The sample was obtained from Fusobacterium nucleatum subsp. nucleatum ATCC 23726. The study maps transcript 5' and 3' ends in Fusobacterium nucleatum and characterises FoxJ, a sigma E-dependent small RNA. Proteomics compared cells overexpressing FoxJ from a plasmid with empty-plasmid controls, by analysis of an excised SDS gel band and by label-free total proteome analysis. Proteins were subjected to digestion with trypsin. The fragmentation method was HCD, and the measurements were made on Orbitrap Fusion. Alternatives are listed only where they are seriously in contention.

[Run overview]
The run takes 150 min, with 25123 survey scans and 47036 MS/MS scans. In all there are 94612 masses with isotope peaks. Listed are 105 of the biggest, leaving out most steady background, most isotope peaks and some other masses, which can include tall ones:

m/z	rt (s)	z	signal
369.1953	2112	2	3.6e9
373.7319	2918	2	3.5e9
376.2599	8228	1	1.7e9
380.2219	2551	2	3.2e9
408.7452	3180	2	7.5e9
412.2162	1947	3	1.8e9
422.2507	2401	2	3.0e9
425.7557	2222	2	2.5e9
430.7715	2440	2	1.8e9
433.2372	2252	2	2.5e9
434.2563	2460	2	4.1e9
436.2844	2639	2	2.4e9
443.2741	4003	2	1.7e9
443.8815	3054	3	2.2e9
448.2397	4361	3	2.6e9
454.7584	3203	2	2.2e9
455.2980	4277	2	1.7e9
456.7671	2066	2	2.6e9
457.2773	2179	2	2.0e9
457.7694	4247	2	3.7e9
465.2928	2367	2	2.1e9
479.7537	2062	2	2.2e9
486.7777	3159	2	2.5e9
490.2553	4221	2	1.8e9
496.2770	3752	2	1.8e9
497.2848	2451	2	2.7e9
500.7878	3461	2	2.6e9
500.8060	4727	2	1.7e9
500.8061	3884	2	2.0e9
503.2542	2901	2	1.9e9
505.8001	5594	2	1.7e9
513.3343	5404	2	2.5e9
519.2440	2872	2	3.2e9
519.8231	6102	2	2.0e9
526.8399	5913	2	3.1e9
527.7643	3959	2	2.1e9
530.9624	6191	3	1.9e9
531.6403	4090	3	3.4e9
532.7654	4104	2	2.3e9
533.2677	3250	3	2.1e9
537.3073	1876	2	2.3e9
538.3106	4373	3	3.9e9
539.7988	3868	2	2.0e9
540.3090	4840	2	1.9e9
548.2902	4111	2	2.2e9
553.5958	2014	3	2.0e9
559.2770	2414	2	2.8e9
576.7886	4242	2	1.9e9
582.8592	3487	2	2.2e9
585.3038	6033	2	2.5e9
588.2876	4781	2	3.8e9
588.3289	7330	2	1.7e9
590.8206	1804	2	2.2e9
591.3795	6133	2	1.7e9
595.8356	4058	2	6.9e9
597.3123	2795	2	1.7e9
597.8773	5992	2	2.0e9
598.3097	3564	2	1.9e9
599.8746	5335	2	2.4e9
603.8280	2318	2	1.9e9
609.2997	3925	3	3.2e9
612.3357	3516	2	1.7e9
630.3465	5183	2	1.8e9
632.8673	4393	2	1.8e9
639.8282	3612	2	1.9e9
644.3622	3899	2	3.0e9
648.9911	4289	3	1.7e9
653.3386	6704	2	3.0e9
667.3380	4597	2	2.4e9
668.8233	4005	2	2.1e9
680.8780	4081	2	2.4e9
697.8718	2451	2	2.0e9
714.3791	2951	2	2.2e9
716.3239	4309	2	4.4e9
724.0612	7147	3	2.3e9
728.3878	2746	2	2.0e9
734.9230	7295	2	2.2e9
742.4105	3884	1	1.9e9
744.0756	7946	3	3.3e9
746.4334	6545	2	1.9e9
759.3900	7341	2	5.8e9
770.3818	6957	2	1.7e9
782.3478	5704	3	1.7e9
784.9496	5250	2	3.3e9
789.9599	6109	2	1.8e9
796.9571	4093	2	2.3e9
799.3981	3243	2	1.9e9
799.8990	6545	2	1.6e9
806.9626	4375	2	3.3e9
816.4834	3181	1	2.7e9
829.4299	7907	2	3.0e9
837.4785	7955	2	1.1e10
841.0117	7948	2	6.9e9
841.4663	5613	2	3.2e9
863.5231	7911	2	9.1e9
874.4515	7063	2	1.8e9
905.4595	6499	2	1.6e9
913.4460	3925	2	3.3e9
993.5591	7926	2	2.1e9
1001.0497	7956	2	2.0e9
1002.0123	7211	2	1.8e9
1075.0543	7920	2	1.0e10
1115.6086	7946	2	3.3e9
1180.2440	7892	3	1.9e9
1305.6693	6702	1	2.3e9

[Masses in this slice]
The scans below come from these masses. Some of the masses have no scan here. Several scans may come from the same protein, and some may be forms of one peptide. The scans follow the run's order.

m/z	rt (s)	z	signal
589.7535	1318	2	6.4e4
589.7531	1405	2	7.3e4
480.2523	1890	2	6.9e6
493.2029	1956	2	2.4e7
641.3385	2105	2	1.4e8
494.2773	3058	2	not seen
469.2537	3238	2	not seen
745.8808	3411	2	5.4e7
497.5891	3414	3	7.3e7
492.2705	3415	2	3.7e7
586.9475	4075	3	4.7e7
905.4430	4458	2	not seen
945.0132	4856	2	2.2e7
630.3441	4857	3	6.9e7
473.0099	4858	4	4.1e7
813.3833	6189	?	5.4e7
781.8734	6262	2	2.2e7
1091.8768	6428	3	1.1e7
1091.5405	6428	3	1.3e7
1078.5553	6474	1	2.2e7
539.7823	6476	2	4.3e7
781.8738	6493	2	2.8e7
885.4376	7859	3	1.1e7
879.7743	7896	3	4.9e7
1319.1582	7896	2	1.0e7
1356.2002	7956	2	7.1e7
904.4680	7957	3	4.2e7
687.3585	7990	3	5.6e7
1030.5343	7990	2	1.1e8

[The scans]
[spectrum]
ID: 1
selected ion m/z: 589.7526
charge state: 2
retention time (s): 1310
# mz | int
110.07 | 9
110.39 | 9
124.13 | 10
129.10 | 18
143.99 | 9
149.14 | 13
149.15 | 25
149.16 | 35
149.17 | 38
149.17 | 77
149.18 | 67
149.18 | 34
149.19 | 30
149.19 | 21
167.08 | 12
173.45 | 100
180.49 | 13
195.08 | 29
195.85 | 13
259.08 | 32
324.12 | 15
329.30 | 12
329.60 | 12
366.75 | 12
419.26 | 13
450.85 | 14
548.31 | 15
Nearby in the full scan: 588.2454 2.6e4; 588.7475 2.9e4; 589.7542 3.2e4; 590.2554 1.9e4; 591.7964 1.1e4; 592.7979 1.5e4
Sequences that fit:
- (pyro)-QM(ox)EGADEGSKK (90%)
Fragment ions:
419.26 y4
548.31 y5
259.08 b2
129.10 y1-H2O
195.08 b2-CH4SO
324.12 b3-CH4SO

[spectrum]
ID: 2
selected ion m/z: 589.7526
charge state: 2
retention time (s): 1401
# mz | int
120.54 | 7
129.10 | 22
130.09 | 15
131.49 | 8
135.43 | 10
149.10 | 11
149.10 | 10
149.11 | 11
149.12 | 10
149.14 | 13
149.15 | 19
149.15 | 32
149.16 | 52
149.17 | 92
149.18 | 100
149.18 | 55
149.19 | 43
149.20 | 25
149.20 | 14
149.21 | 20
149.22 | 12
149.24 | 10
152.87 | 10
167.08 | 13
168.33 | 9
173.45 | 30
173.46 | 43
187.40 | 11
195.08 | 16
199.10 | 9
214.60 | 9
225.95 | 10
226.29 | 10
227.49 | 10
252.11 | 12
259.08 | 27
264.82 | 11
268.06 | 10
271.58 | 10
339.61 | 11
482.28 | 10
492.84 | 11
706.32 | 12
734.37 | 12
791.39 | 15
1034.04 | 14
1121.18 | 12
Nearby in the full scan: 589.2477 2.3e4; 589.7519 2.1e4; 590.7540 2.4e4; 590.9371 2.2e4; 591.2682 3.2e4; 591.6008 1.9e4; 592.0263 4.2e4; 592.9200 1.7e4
Sequences that fit:
- (pyro)-QM(ox)EGADEGSKK (90%)
Fragment ions:
734.37 y7
791.39 y8
259.08 b2
129.10 y1-H2O
130.09 y1-NH3
195.08 b2-CH4SO

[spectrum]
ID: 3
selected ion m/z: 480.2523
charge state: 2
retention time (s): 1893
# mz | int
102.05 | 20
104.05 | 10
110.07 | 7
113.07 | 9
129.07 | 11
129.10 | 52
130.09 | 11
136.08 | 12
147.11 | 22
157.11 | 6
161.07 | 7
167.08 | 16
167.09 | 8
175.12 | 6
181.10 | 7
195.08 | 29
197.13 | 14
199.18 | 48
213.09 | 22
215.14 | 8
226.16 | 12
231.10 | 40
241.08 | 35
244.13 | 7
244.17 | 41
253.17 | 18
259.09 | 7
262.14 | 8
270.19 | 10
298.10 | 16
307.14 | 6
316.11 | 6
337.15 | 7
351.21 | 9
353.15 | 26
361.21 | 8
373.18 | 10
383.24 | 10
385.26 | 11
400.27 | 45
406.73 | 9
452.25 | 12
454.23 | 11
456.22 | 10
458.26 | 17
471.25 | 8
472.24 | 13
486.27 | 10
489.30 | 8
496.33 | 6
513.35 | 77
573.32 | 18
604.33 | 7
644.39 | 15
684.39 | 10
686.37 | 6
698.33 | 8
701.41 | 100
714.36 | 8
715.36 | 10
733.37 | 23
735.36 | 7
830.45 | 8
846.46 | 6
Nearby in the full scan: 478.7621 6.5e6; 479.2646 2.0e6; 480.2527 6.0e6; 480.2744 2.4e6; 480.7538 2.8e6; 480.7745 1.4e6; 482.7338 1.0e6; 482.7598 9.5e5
Sequences that fit:
- EEGMIRPK (99%)
Fragment ions:
147.11 y1
244.17 y2
400.27 y3
513.35 y4
644.39 y5
701.41 y6
351.21 y6++
830.45 y7
259.09 b2
316.11 b3
129.10 y1-H2O
130.09 y1-NH3
226.16 y2-H2O
383.24 y3-NH3
496.33 y4-NH3
684.39 y6-NH3
406.73 y7-H2O++
241.08 b2-H2O
298.10 b3-H2O
698.33 b6-H2O
102.05 a1
231.10 a2
471.25 precursor-H2O++
270.19 int(IR)
458.26 int(GMIR)
104.05 immonium M

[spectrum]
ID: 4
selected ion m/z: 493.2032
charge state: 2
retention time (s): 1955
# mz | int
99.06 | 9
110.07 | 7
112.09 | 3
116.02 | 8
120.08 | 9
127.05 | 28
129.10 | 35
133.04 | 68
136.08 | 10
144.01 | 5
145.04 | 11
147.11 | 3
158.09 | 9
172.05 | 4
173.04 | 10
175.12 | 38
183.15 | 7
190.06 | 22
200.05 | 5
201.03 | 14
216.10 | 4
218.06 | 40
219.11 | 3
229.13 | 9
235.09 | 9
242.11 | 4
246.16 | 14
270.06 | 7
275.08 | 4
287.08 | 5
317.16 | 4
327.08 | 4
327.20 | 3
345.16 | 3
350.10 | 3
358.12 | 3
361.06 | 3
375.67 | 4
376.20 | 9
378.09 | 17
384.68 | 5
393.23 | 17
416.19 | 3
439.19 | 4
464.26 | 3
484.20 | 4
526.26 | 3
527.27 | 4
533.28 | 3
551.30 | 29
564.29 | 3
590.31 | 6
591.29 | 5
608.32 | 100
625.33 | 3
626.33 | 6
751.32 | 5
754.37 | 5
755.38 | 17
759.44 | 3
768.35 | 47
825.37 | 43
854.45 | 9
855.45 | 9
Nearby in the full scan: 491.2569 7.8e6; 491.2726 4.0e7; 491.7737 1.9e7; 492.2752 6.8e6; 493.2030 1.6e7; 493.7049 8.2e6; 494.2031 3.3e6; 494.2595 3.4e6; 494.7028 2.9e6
Sequences that fit:
- C(cam)GC(cam)GGTFAR (99%)
Fragment ions:
175.12 y1
246.16 y2
393.23 y3
551.30 y5
608.32 y6
768.35 y7
384.68 y7++
825.37 y8
218.06 b2
378.09 b3
158.09 y1-NH3
229.13 y2-NH3
376.20 y3-NH3
533.28 y5-H2O
590.31 y6-H2O
591.29 y6-NH3
751.32 y7-NH3
375.67 y7-H2O++
200.05 b2-H2O
133.04 a1
190.06 a2
350.10 a3
484.20 precursor-H2O++
216.10 int(GGT)
219.11 int(FA)
275.08 int(GC(cam)G)
112.09 immonium R-NH3
120.08 immonium F

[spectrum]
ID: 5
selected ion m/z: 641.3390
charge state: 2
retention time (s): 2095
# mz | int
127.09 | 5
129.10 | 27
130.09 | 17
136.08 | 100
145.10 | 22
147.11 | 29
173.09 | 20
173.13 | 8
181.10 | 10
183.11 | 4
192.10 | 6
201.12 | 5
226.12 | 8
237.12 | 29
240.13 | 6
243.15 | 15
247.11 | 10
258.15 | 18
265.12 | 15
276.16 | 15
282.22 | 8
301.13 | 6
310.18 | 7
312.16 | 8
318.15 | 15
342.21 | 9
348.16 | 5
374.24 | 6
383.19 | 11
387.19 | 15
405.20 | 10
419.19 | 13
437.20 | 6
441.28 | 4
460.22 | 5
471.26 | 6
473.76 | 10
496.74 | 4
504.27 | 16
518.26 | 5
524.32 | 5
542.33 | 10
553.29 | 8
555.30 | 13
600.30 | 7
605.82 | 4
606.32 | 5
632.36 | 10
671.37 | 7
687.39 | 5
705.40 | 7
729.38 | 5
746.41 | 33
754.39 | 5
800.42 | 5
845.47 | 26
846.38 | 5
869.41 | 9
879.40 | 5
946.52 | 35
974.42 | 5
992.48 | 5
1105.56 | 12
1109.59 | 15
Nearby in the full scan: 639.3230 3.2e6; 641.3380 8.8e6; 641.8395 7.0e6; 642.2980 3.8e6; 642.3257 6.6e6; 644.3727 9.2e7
Sequences that fit:
- ATYTVNKVEEK (99%)
Fragment ions:
147.11 y1
276.16 y2
405.20 y3
504.27 y4
632.36 y5
746.41 y6
845.47 y7
946.52 y8
473.76 y8++
1109.59 y9
555.30 y9++
605.82 y10++
173.09 b2
437.20 b4
129.10 y1-H2O
130.09 y1-NH3
258.15 y2-H2O
387.19 y3-H2O
729.38 y6-NH3
318.15 b3-H2O
419.19 b4-H2O
518.26 b5-H2O
145.10 a2
173.13 int(TV-CO)
183.11 int(TV-H2O)
201.12 int(TV)
237.12 int(TY-CO)
243.15 int(NK)
247.11 int(TY-H2O)
265.12 int(TY)
342.21 int(VNK)
441.28 int(VNKV)
471.26 int(NKVE)
136.08 immonium Y
606.32 y10++ isotope

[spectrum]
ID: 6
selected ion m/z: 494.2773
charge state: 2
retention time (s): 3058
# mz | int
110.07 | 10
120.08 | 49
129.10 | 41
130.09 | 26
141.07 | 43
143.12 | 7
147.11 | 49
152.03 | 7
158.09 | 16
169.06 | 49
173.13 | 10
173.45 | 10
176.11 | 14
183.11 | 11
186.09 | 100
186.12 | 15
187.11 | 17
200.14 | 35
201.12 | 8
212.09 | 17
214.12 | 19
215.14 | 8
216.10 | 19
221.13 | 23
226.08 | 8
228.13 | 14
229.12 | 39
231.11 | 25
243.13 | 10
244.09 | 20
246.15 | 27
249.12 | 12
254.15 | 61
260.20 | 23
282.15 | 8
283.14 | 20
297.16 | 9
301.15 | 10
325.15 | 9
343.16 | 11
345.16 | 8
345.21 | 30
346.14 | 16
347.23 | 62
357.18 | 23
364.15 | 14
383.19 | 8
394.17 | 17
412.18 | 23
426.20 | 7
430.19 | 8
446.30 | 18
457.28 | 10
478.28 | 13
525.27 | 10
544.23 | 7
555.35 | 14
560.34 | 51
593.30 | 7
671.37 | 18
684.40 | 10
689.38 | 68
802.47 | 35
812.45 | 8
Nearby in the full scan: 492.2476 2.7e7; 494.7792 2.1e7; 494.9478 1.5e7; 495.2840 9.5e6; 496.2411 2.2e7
Sequences that fit:
- ANIENVSIK (99%)
Fragment ions:
147.11 y1
260.20 y2
347.23 y3
446.30 y4
560.34 y5
689.38 y6
802.47 y7
186.09 b2
129.10 y1-H2O
130.09 y1-NH3
215.14 y4-NH3++
671.37 y6-H2O
169.06 b2-NH3
282.15 b3-NH3
158.09 a2
283.14 int(NVS-H2O)
301.15 int(NVS)
325.15 int(ENV-H2O)
343.16 int(ENV)
357.18 int(NIE)
430.19 int(ENVS)

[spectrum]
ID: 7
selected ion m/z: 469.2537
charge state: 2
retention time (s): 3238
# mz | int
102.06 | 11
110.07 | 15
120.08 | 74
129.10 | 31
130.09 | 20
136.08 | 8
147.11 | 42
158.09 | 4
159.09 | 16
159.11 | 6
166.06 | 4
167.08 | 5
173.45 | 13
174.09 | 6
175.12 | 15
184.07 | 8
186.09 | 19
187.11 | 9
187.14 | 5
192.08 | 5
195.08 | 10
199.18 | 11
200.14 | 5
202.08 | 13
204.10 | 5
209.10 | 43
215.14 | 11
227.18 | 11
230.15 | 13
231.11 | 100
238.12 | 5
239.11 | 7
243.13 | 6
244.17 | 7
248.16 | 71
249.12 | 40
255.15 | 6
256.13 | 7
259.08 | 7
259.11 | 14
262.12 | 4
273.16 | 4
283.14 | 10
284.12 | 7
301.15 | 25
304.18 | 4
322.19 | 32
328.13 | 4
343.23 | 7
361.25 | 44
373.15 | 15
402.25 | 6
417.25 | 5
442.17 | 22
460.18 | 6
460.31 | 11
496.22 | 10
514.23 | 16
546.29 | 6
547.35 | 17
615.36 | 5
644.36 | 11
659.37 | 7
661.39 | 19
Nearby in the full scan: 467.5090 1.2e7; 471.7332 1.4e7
Sequences that fit:
- EFNSVLTK (99%)
Fragment ions:
147.11 y1
248.16 y2
361.25 y3
460.31 y4
547.35 y5
661.39 y6
129.10 y1-H2O
130.09 y1-NH3
230.15 y2-H2O
343.23 y3-H2O
644.36 y6-NH3
259.11 b2-H2O
373.15 b3-H2O
460.18 b4-H2O
102.06 a1
249.12 a2
159.11 int(SV-CO)
174.09 int(NS-CO)
184.07 int(NS-H2O)
187.11 int(SV)
187.14 int(LT-CO)
202.08 int(NS)
215.14 int(LT)
262.12 int(FN)
283.14 int(NSV-H2O)
301.15 int(NSV)
120.08 immonium F

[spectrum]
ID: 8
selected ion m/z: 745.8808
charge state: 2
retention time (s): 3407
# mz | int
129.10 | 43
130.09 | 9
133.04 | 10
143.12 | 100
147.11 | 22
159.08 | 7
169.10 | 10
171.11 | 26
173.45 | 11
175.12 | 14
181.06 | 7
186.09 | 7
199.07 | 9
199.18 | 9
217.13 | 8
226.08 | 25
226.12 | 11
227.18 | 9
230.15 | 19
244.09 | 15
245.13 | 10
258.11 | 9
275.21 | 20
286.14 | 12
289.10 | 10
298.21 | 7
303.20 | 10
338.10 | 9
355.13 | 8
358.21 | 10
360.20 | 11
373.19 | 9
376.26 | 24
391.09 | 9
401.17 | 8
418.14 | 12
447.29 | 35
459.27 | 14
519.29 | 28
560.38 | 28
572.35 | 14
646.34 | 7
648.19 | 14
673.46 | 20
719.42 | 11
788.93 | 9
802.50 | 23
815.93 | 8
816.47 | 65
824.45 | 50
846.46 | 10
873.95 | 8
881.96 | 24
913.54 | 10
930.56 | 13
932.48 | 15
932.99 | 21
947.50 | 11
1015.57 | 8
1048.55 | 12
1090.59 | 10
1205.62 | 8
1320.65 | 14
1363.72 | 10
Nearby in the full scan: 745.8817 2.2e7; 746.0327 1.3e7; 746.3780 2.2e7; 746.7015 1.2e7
Sequences that fit:
- GIDDC(cam)QELLATKK (99%)
Fragment ions:
147.11 y1
275.21 y2
376.26 y3
447.29 y4
560.38 y5
673.46 y6
802.50 y7
930.56 y8
1090.59 y9
1205.62 y10
1320.65 y11
171.11 b2
286.14 b3
401.17 b4
129.10 y1-H2O
130.09 y1-NH3
913.54 y8-NH3
143.12 a2
298.21 int(LLA)
391.09 int(DDC(cam))
418.14 int(C(cam)QE)
133.04 immonium C(cam)

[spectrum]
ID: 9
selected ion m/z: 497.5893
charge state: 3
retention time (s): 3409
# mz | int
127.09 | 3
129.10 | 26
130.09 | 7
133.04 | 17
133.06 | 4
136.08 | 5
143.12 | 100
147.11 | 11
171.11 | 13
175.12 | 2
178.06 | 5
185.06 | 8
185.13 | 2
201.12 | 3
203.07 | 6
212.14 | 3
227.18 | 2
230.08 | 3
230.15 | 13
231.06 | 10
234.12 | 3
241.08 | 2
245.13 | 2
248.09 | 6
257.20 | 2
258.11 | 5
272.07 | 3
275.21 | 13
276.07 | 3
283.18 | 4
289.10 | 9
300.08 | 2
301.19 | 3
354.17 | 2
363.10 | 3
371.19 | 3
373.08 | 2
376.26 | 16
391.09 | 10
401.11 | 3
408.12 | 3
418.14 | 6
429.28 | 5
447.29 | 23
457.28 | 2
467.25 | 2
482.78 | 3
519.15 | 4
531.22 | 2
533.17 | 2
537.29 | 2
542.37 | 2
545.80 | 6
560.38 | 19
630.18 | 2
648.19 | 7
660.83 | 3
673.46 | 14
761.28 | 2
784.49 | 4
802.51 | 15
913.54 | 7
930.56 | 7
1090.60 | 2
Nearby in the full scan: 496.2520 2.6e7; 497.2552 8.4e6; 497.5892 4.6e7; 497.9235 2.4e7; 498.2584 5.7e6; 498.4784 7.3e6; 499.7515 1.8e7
The same neutral mass as scan 8, in a different charge state and at about the same time. Recurring here: that scan's y2, y3, y4, y5, y6, y7, y8 and y9.
Sequences that fit:
- GIDDC(cam)QELLATKK (99%)
Fragment ions:
147.11 y1
275.21 y2
376.26 y3
447.29 y4
560.38 y5
673.46 y6
802.51 y7
930.56 y8
1090.60 y9
545.80 y9++
660.83 y11++
171.11 b2
129.10 y1-H2O
130.09 y1-NH3
257.20 y2-H2O
429.28 y4-H2O
542.37 y5-H2O
784.49 y7-H2O
913.54 y8-NH3
457.28 y8-NH3++
143.12 a2
185.13 int(LA)
203.07 int(DD-CO)
212.14 int(TK-H2O)
227.18 int(LL)
230.15 int(TK)
231.06 int(DD)
258.11 int(QE)
276.07 int(DC(cam))
283.18 int(ATK-H2O)
289.10 int(C(cam)Q)
301.19 int(ATK)
371.19 int(QEL)
391.09 int(DDC(cam))
418.14 int(C(cam)QE)
519.15 int(DDC(cam)Q)
531.22 int(C(cam)QEL)
533.17 int(DC(cam)QE)
133.04 immonium C(cam)

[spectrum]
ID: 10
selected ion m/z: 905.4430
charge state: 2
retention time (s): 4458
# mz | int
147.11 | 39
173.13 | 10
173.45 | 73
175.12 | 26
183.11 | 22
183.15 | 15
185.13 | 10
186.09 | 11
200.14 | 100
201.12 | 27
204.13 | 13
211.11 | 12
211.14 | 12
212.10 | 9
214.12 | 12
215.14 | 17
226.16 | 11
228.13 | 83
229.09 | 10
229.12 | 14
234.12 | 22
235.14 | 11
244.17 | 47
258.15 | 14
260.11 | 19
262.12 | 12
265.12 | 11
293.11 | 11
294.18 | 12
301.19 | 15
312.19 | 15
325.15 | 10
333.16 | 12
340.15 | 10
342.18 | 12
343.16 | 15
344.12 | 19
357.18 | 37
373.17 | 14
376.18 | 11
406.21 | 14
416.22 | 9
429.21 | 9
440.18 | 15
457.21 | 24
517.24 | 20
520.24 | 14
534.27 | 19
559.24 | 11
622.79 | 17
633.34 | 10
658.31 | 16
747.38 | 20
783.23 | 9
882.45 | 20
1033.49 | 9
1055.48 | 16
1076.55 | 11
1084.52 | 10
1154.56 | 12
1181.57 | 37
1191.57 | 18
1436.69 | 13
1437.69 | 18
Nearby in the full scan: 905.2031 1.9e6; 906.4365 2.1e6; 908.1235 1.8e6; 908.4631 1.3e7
Sequences that fit:
- NIEYVDTEVNVQMQK (99%)
Fragment ions:
147.11 y1
406.21 y3
534.27 y4
633.34 y5
747.38 y6
1076.55 y9
1191.57 y10
228.13 b2
357.18 b3
520.24 b4
258.15 y2-NH3
517.24 y4-NH3
211.11 b2-NH3
340.15 b3-NH3
200.14 a2
325.15 int(EVN-H2O)
342.18 int(NVQ)
343.16 int(EVN)

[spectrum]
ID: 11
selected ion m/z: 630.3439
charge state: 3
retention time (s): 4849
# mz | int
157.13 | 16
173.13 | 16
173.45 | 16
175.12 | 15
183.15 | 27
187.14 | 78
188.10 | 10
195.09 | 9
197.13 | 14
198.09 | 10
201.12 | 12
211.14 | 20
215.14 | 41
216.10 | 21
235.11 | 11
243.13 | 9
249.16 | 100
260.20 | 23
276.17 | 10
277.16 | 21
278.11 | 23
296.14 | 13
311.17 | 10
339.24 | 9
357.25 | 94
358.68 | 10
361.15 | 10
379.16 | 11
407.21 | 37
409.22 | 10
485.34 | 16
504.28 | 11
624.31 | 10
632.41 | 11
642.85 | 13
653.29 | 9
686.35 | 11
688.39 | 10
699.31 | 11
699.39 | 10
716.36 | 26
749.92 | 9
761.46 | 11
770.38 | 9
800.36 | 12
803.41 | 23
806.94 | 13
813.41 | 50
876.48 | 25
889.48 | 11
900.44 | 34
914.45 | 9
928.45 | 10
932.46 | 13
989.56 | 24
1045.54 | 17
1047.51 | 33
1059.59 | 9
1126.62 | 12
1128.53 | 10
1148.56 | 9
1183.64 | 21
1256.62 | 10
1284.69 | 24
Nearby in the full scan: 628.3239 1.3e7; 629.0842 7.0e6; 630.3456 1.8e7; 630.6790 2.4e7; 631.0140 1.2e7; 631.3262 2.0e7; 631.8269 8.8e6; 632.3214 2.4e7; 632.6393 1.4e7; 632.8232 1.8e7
Sequences that fit:
- IYNTLTGHLDEFKPLK (99%)
Fragment ions:
260.20 y2
357.25 y3
485.34 y4
632.41 y5
761.46 y6
876.48 y7
989.56 y8
1126.62 y9
1183.64 y10
1284.69 y11
642.85 y11++
699.39 y12++
749.92 y13++
806.94 y14++
277.16 b2
339.24 y3-H2O
249.16 a2
296.14 int(TGH)
361.15 int(YNT-H2O)
379.16 int(YNT)
409.22 int(LTGH)

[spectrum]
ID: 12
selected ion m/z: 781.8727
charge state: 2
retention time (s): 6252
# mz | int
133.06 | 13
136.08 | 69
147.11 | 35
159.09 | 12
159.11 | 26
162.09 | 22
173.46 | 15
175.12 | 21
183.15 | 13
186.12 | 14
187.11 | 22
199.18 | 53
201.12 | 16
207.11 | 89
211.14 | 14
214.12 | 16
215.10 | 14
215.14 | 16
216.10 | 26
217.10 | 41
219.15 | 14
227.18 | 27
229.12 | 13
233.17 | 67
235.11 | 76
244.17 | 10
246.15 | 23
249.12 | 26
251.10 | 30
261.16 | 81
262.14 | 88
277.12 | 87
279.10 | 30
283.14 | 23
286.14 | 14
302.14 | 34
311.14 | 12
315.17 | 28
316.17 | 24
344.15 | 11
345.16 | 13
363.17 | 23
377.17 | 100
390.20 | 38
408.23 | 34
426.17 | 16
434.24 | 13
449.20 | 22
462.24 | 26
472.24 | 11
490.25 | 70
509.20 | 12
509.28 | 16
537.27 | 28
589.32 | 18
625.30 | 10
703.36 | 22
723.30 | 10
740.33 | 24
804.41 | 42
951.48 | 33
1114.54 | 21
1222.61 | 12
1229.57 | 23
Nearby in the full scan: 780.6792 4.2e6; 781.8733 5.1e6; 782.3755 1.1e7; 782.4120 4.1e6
Sequences that fit:
- FSVDYFTNVLN(deam)DK (99%)
Fragment ions:
147.11 y1
262.14 y2
377.17 y3
490.25 y4
589.32 y5
703.36 y6
804.41 y7
951.48 y8
1114.54 y9
1229.57 y10
235.11 b2
449.20 b4
472.24 y4-H2O
217.10 b2-H2O
316.17 b3-H2O
207.11 a2
159.11 int(SV-CO)
186.12 int(NV-CO)
187.11 int(SV)
201.12 int(LN(deam)-CO)
214.12 int(NV)
215.10 int(VD)
216.10 int(TN)
229.12 int(LN(deam))
249.12 int(FT)
251.10 int(DY-CO)
279.10 int(DY)
283.14 int(YF-CO)
302.14 int(SVD)
311.14 int(YF)
315.17 int(TNV)
344.15 int(LN(deam)D)
345.16 int(FTN-H2O)
363.17 int(FTN)
426.17 int(DYF)
462.24 int(FTNV)
136.08 immonium Y

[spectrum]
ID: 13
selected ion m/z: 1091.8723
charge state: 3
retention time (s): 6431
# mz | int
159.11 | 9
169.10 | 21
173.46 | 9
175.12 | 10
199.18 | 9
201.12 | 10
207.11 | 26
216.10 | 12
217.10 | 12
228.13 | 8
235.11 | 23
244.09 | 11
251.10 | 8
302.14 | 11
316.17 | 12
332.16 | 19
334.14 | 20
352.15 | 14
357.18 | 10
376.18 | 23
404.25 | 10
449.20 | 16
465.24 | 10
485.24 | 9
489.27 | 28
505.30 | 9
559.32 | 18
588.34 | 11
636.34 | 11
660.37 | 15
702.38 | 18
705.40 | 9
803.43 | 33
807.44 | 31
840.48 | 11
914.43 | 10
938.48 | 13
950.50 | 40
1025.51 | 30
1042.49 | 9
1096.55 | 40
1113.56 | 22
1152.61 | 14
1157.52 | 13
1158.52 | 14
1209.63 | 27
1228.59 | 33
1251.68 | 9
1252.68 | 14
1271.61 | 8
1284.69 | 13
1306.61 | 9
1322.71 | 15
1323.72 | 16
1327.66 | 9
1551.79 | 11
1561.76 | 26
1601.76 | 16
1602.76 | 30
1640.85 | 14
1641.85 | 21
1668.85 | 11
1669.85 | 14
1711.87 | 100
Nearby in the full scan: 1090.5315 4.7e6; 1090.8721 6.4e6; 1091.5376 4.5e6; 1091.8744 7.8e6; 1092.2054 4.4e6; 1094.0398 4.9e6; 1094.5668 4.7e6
Sequences that fit:
- YGVNVSADKQEEFNKFSVDYFTNVLNDK isolated at M+3 (75%)
- YGVN(deam)VSADKQEEFNKFSVDYFTNVLNDK isolated at M+2 (5%)
- YGVNVSADKQEEFN(deam)KFSVDYFTNVLNDK isolated at M+2 (5%)
The 1 Da shift has two readings: isotope or deamidation.
Fragment ions for the leading candidate:
376.18 y3
489.27 y4
588.34 y5
702.38 y6
803.43 y7
950.50 y8
1113.56 y9
1228.59 y10
1327.66 y11
1561.76 y13
302.14 int(SVD)
449.20 int(FSVD)

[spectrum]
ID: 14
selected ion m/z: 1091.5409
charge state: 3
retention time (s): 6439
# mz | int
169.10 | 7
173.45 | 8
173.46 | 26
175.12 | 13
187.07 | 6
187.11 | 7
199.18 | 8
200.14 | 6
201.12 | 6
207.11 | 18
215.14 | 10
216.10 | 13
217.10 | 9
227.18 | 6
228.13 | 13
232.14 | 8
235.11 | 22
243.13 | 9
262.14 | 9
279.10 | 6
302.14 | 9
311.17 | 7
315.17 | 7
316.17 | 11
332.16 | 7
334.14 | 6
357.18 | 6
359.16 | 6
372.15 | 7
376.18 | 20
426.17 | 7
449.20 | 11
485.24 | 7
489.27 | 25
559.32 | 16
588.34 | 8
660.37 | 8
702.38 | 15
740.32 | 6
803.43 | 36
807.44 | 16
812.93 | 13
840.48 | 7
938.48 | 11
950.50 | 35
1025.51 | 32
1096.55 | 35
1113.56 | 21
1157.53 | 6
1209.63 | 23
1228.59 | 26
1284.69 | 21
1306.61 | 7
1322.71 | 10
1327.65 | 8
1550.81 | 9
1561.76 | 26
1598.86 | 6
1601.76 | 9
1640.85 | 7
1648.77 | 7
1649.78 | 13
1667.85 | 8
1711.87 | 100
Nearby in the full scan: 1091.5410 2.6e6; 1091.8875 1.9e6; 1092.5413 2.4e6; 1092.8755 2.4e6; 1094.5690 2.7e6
Sequences that fit:
- YGVNVSADKQEEFNKFSVDYFTNVLNDK isolated at M+2 (75%)
- YGVN(deam)VSADKQEEFNKFSVDYFTNVLNDK isolated at M+1 (10%)
- YGVNVSADKQEEFN(deam)KFSVDYFTNVLNDK isolated at M+1 (5%)
The 1 Da shift has two readings: isotope or deamidation.
Fragment ions for the leading candidate:
262.14 y2
376.18 y3
489.27 y4
588.34 y5
702.38 y6
803.43 y7
950.50 y8
1113.56 y9
1228.59 y10
1327.65 y11
1561.76 y13
359.16 y3-NH3
302.14 int(SVD)
315.17 int(ADK)
426.17 int(DYF)
449.20 int(FSVD)

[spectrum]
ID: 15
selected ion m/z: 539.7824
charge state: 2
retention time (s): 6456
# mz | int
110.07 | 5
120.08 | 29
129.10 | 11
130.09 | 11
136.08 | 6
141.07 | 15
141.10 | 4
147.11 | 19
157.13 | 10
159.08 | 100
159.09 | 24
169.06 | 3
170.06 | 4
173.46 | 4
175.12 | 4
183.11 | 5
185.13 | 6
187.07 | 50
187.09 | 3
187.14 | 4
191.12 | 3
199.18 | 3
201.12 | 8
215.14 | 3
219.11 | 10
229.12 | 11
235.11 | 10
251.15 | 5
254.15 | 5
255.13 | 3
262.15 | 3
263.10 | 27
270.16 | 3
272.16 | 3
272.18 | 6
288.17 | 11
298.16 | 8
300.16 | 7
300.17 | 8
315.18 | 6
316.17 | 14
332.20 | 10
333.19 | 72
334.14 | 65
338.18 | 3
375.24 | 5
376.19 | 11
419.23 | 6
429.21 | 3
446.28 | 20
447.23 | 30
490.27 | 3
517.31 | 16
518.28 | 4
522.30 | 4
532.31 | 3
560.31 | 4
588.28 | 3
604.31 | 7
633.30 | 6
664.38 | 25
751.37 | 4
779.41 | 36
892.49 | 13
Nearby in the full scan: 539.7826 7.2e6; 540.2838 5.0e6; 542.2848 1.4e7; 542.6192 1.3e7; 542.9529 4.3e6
Sequences that fit:
- DALDFALWK (99%)
Fragment ions:
147.11 y1
333.19 y2
446.28 y3
517.31 y4
664.38 y5
779.41 y6
892.49 y7
187.07 b2
300.16 b3
129.10 y1-H2O
130.09 y1-NH3
315.18 y2-H2O
316.17 y2-NH3
169.06 b2-H2O
159.08 a2
272.16 a3
157.13 int(AL-CO)
185.13 int(AL)
191.12 int(FA-CO)
201.12 int(LD-CO)
219.11 int(FA)
229.12 int(LD)
235.11 int(DF-CO)
263.10 int(DF)
272.18 int(LW-CO)
300.17 int(LW)
332.20 int(FAL)
334.14 int(DFA)
376.19 int(LDF)
447.23 int(ALDF)
518.28 int(FALW)
120.08 immonium F
159.09 immonium W
Further peaks fit a co-eluting peptide: LHSLAVELFNDISR, charge 3, m/z 538.63; its peaks: y1 175.12, b2 251.15, y2 262.15, b3 338.18, y3 375.24, b5 522.30, y5 604.31, y6 751.37

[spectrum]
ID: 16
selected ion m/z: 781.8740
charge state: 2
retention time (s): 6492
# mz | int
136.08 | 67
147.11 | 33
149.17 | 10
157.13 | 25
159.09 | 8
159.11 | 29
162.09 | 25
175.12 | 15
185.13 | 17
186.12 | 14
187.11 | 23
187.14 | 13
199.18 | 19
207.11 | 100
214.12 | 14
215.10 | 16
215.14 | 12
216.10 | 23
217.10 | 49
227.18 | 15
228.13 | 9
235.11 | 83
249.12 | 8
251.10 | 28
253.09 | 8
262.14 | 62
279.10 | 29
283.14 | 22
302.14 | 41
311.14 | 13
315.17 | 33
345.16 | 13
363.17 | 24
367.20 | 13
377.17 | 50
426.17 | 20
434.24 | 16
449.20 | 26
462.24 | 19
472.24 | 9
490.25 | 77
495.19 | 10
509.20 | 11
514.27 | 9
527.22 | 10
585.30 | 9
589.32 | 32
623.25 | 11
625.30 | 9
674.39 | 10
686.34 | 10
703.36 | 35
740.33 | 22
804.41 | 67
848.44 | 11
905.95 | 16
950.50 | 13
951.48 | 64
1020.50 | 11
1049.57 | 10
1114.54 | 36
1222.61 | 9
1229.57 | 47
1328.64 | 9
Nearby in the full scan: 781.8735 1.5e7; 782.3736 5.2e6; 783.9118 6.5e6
The same precursor as scan 12, but 4 min later. The peaks in common include scan 12's y3, y4, y5, y6, y7, y8, y9 and y10.
Sequences that fit:
- FSVDYFTNVLN(deam)DK (99%)
Fragment ions:
147.11 y1
262.14 y2
377.17 y3
490.25 y4
589.32 y5
703.36 y6
804.41 y7
951.48 y8
1114.54 y9
1229.57 y10
1328.64 y11
235.11 b2
449.20 b4
472.24 y4-H2O
686.34 y6-NH3
217.10 b2-H2O
207.11 a2
159.11 int(SV-CO)
186.12 int(NV-CO)
187.11 int(SV)
214.12 int(NV)
215.10 int(VD)
216.10 int(TN)
249.12 int(FT)
251.10 int(DY-CO)
279.10 int(DY)
283.14 int(YF-CO)
302.14 int(SVD)
311.14 int(YF)
315.17 int(TNV)
345.16 int(FTN-H2O)
363.17 int(FTN)
426.17 int(DYF)
462.24 int(FTNV)
527.22 int(DYFT)
136.08 immonium Y

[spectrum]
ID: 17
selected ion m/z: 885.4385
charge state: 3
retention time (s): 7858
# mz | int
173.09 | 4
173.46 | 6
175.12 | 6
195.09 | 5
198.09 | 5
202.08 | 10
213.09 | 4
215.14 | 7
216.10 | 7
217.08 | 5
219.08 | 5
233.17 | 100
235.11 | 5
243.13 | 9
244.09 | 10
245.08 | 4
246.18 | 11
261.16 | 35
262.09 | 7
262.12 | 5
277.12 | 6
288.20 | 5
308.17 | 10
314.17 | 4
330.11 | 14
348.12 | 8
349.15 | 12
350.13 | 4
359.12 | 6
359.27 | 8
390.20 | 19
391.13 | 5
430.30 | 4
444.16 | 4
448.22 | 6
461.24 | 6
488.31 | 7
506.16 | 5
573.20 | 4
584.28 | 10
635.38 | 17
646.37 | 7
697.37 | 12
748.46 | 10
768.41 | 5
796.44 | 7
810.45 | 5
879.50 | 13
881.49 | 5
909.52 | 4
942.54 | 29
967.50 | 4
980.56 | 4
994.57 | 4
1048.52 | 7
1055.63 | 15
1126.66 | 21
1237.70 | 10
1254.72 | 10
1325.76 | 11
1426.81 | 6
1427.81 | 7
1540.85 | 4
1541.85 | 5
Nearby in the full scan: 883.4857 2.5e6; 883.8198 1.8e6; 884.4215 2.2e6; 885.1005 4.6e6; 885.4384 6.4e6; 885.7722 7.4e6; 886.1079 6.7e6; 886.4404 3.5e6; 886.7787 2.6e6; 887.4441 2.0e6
Sequences that fit:
- FIEAM(ox)NEDFNTAQALGHIFELVK isolated at M+1 (65%)
- FIEAM(ox)DEDFNTAQALGHIFELVK (20%)
The evidence is split between these peptides.
Fragment ions for the leading candidate:
246.18 y2
359.27 y3
488.31 y4
635.38 y5
748.46 y6
942.54 y8
1055.63 y9
1126.66 y10
1254.72 y11
1325.76 y12
1426.81 y13
1540.85 y14
261.16 b2
390.20 b3
461.24 b4
1237.70 y11-NH3
233.17 a2
173.09 int(TA)
195.09 int(GH)
198.09 int(NT-H2O)
215.14 int(IE-CO)
216.10 int(NT)
217.08 int(ED-CO)
219.08 int(AM(ox))
243.13 int(IE)
244.09 int(NE)
245.08 int(ED)
262.09 int(M(ox)N)
262.12 int(FN)
277.12 int(FE)
308.17 int(LGH)
314.17 int(IEA)
330.11 int(EAM(ox)-H2O)
348.12 int(EAM(ox))
359.12 int(NED)
391.13 int(M(ox)NE)
506.16 int(M(ox)NED)
1427.81 y13 isotope
1541.85 y14 isotope

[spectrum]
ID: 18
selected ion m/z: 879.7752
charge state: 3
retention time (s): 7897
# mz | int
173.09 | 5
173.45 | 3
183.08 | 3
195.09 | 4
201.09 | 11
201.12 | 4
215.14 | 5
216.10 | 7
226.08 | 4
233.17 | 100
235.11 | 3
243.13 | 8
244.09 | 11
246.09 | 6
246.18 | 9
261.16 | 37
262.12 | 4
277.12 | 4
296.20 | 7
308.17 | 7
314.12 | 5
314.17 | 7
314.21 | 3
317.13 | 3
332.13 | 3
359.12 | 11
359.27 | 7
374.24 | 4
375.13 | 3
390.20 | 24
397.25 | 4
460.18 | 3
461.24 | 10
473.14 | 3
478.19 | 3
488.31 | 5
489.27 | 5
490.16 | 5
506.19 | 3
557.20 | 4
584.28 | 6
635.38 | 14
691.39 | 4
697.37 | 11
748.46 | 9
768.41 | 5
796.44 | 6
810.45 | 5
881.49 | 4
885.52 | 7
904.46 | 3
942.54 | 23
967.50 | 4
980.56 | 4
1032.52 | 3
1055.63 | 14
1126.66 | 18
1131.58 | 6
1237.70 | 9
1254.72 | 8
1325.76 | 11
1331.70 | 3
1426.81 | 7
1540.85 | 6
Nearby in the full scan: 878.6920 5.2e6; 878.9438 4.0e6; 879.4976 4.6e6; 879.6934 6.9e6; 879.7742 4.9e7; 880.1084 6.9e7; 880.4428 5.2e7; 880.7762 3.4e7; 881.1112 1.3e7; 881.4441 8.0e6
Sequences that fit:
- FIEAMNEDFNTAQALGHIFELVK (99%)
Fragment ions:
246.18 y2
359.27 y3
488.31 y4
635.38 y5
748.46 y6
885.52 y7
942.54 y8
1055.63 y9
1126.66 y10
1254.72 y11
1325.76 y12
1426.81 y13
1540.85 y14
261.16 b2
390.20 b3
461.24 b4
1237.70 y11-NH3
233.17 a2
173.09 int(TA)
183.08 int(EA-H2O)
195.09 int(GH)
201.09 int(EA)
215.14 int(IE-CO)
216.10 int(NT)
226.08 int(NE-H2O)
243.13 int(IE)
244.09 int(NE)
246.09 int(MN)
262.12 int(FN)
277.12 int(FE)
308.17 int(LGH)
314.12 int(EAM-H2O)
314.17 int(IEA)
317.13 int(AMN)
332.13 int(EAM)
359.12 int(NED)
375.13 int(MNE)
478.19 int(DFNT)
490.16 int(MNED)
506.19 int(NEDF)
Further peaks fit a co-eluting peptide: ISILTVVQNMAVDGVAK, charge 2, m/z 879.50; its peaks: b2 201.12, b3 314.21, y4 374.24, y5 489.27, y9 904.46, y10 1032.52, y11 1131.58, y13 1331.70

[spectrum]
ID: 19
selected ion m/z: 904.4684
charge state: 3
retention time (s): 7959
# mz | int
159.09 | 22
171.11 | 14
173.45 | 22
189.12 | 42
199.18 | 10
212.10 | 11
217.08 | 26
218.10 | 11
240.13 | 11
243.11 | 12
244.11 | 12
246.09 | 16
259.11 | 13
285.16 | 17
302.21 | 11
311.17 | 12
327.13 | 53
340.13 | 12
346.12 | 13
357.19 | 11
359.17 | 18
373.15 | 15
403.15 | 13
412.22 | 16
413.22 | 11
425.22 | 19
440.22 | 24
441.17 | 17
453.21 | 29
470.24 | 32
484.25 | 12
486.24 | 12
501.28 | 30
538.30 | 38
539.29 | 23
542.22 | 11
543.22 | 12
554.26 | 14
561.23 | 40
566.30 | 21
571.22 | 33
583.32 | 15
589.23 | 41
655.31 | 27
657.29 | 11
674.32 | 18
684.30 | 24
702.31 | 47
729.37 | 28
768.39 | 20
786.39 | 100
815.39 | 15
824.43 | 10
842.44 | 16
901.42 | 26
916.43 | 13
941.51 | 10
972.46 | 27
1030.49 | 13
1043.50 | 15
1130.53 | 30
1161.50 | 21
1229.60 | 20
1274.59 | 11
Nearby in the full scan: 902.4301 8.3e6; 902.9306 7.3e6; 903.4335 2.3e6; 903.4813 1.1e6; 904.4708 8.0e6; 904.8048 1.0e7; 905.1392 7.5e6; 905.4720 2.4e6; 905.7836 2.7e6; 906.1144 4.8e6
Sequences that fit:
- SEEGWIITNPNDIVSATLGGAGNLIGL (90%)
Fragment ions:
189.12 y2
302.21 y3
217.08 b2
346.12 b3
403.15 b4
589.23 b5
702.31 b6
815.39 b7
916.43 b8
1030.49 b9
171.11 y2-H2O
571.22 b5-H2O
684.30 b6-H2O
561.23 a5
674.32 a6
243.11 int(AGN)
285.16 int(GNL)
327.13 int(PND)
357.19 int(GWI)
373.15 int(EGW)
440.22 int(PNDI)
441.17 int(NPND)
486.24 int(EGWI)
539.29 int(PNDIV)
159.09 immonium W

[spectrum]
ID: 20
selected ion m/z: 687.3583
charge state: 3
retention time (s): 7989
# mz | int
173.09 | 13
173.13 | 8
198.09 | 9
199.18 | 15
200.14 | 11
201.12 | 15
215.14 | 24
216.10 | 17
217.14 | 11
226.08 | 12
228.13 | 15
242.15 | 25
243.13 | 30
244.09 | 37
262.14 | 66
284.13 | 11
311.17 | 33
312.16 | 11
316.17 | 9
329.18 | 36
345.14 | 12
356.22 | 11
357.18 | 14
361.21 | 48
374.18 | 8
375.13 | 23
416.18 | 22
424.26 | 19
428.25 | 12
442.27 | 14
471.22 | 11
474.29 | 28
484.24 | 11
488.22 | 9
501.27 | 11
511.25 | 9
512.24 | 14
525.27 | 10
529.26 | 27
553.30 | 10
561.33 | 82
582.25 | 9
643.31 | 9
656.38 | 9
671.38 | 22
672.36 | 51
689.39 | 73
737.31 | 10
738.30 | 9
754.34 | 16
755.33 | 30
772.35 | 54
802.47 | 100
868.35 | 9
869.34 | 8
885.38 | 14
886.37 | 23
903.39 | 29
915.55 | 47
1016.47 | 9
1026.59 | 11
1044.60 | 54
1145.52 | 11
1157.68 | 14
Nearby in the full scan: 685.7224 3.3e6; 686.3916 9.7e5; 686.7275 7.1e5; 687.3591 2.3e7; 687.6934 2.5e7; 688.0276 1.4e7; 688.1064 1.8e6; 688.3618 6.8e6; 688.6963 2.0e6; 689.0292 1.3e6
Sequences that fit:
- ATENINEMIEIIQSLVDK (99%)
Fragment ions:
262.14 y2
361.21 y3
474.29 y4
561.33 y5
689.39 y6
802.47 y7
915.55 y8
1044.60 y9
1157.68 y10
173.09 b2
416.18 b4
529.26 b5
643.31 b6
772.35 b7
903.39 b8
1016.47 b9
1145.52 b10
671.38 y6-H2O
672.36 y6-NH3
1026.59 y9-H2O
284.13 b3-H2O
511.25 b5-H2O
512.24 b5-NH3
754.34 b7-H2O
755.33 b7-NH3
885.38 b8-H2O
886.37 b8-NH3
501.27 a5
173.13 int(SL-CO)
198.09 int(QS-H2O)
200.14 int(NI-CO)
201.12 int(SL)
215.14 int(IE-CO)
216.10 int(QS)
226.08 int(EN-H2O)
228.13 int(NI)
242.15 int(IQ)
243.13 int(IE)
244.09 int(EN)
311.17 int(IQS-H2O)
329.18 int(IQS)
345.14 int(TEN)
356.22 int(IEI)
357.18 int(ENI)
374.18 int(EMI)
375.13 int(NEM)
428.25 int(QSLV)
442.27 int(IIQS)
471.22 int(ENIN)
488.22 int(INEM)

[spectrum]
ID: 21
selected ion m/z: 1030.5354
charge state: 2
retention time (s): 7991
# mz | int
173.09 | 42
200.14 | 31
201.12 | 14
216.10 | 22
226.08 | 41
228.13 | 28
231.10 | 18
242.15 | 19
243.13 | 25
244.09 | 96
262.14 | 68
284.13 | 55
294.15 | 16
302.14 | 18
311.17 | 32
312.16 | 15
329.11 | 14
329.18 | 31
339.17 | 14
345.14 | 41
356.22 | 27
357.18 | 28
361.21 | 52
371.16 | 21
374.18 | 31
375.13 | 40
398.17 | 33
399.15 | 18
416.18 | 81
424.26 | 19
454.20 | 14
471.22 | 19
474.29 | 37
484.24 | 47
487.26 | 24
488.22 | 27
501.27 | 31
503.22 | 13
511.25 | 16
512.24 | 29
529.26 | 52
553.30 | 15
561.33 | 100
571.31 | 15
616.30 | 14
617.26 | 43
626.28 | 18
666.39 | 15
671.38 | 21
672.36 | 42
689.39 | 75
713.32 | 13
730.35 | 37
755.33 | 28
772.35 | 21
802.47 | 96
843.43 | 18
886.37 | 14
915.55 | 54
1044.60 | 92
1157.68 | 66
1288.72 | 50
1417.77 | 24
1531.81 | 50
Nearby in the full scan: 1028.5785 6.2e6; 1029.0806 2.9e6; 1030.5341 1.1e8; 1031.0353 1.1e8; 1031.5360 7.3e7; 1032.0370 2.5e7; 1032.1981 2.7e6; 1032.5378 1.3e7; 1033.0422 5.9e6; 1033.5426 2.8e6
The same neutral mass as scan 20, at another charge and at about the same time. The peaks in common include that scan's y3, y4, y5, y6, y7, y8, y9 and y10.
Sequences that fit:
- ATENINEMIEIIQSLVDK (99%)
Fragment ions:
262.14 y2
361.21 y3
474.29 y4
561.33 y5
689.39 y6
802.47 y7
915.55 y8
1044.60 y9
1157.68 y10
1288.72 y11
1417.77 y12
1531.81 y13
173.09 b2
302.14 b3
416.18 b4
529.26 b5
772.35 b7
671.38 y6-H2O
672.36 y6-NH3
284.13 b3-H2O
398.17 b4-H2O
399.15 b4-NH3
511.25 b5-H2O
512.24 b5-NH3
626.28 b6-NH3
755.33 b7-NH3
886.37 b8-NH3
501.27 a5
200.14 int(NI-CO)
201.12 int(SL)
216.10 int(QS)
226.08 int(EN-H2O)
228.13 int(NI)
231.10 int(TE)
242.15 int(IQ)
243.13 int(IE)
244.09 int(EN)
311.17 int(IQS-H2O)
329.18 int(IQS)
339.17 int(ENI-H2O)
345.14 int(TEN)
356.22 int(IEI)
357.18 int(ENI)
374.18 int(EMI)
375.13 int(NEM)
471.22 int(ENIN)
487.26 int(MIEI)
488.22 int(INEM)
503.22 int(EMIE)

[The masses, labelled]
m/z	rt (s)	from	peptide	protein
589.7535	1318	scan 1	(pyro)-QM(ox)EGADEGSKK	DUF5105 domain-containing protein (D5RAV3)
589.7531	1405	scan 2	(pyro)-QM(ox)EGADEGSKK	DUF5105 domain-containing protein (D5RAV3)
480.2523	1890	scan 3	EEGMIRPK	cysS
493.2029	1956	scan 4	C(cam)GC(cam)GGTFAR	a variant or close relative of cysS
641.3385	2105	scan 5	ATYTVNKVEEK	DUF5105 domain-containing protein (D5RAV3)
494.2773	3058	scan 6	ANIENVSIK	cysS
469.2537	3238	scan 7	EFNSVLTK	DUF5105 domain-containing protein (D5RAV3)
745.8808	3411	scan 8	GIDDC(cam)QELLATKK	cysS
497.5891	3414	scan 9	GIDDC(cam)QELLATKK	cysS
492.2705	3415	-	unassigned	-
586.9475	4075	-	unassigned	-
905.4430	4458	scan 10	NIEYVDTEVNVQMQK	DUF5105 domain-containing protein (D5RAV3)
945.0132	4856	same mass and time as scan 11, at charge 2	IYNTLTGHLDEFKPLK	cysS
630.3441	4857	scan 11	IYNTLTGHLDEFKPLK	cysS
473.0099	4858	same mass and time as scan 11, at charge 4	IYNTLTGHLDEFKPLK	cysS
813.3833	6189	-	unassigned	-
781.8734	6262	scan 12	FSVDYFTNVLN(deam)DK	DUF5105 domain-containing protein (D5RAV3)
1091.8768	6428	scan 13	YGVNVSADKQEEFNKFSVDYFTNVLNDK isolated at M+3 (uncertain)	DUF5105 domain-containing protein (D5RAV3)
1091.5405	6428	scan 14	YGVNVSADKQEEFNKFSVDYFTNVLNDK isolated at M+2 (uncertain)	DUF5105 domain-containing protein (D5RAV3)
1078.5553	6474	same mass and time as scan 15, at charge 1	DALDFALWK	cysS
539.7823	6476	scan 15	DALDFALWK	cysS
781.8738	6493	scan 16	FSVDYFTNVLN(deam)DK	DUF5105 domain-containing protein (D5RAV3)
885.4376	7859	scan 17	FIEAM(ox)NEDFNTAQALGHIFELVK isolated at M+1 (uncertain)	cysS, if the peptide is right
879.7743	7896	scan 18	FIEAMNEDFNTAQALGHIFELVK	cysS
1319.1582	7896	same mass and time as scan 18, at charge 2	FIEAMNEDFNTAQALGHIFELVK	cysS
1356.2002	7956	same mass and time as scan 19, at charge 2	SEEGWIITNPNDIVSATLGGAGNLIGL	DUF5105 domain-containing protein (D5RAV3)
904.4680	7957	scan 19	SEEGWIITNPNDIVSATLGGAGNLIGL	DUF5105 domain-containing protein (D5RAV3)
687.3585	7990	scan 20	ATENINEMIEIIQSLVDK	cysS
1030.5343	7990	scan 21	ATENINEMIEIIQSLVDK	cysS

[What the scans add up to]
- Scans 1, 2, 5, 7, 10, 12, 13, 14, 16 and 19: 7 peptides of DUF5105 domain-containing protein (HMPREF0397_0338, D5RAV3). These scans cover residues 35-53, 61-71 and 101-170 of its 170 residues.
- Scans 3, 4, 6, 8, 9, 11, 15, 18, 20 and 21: 8 peptides of Cysteine--tRNA ligase (cysS, Q8RIK9) or of its close relatives. Scan 17 may belong here too.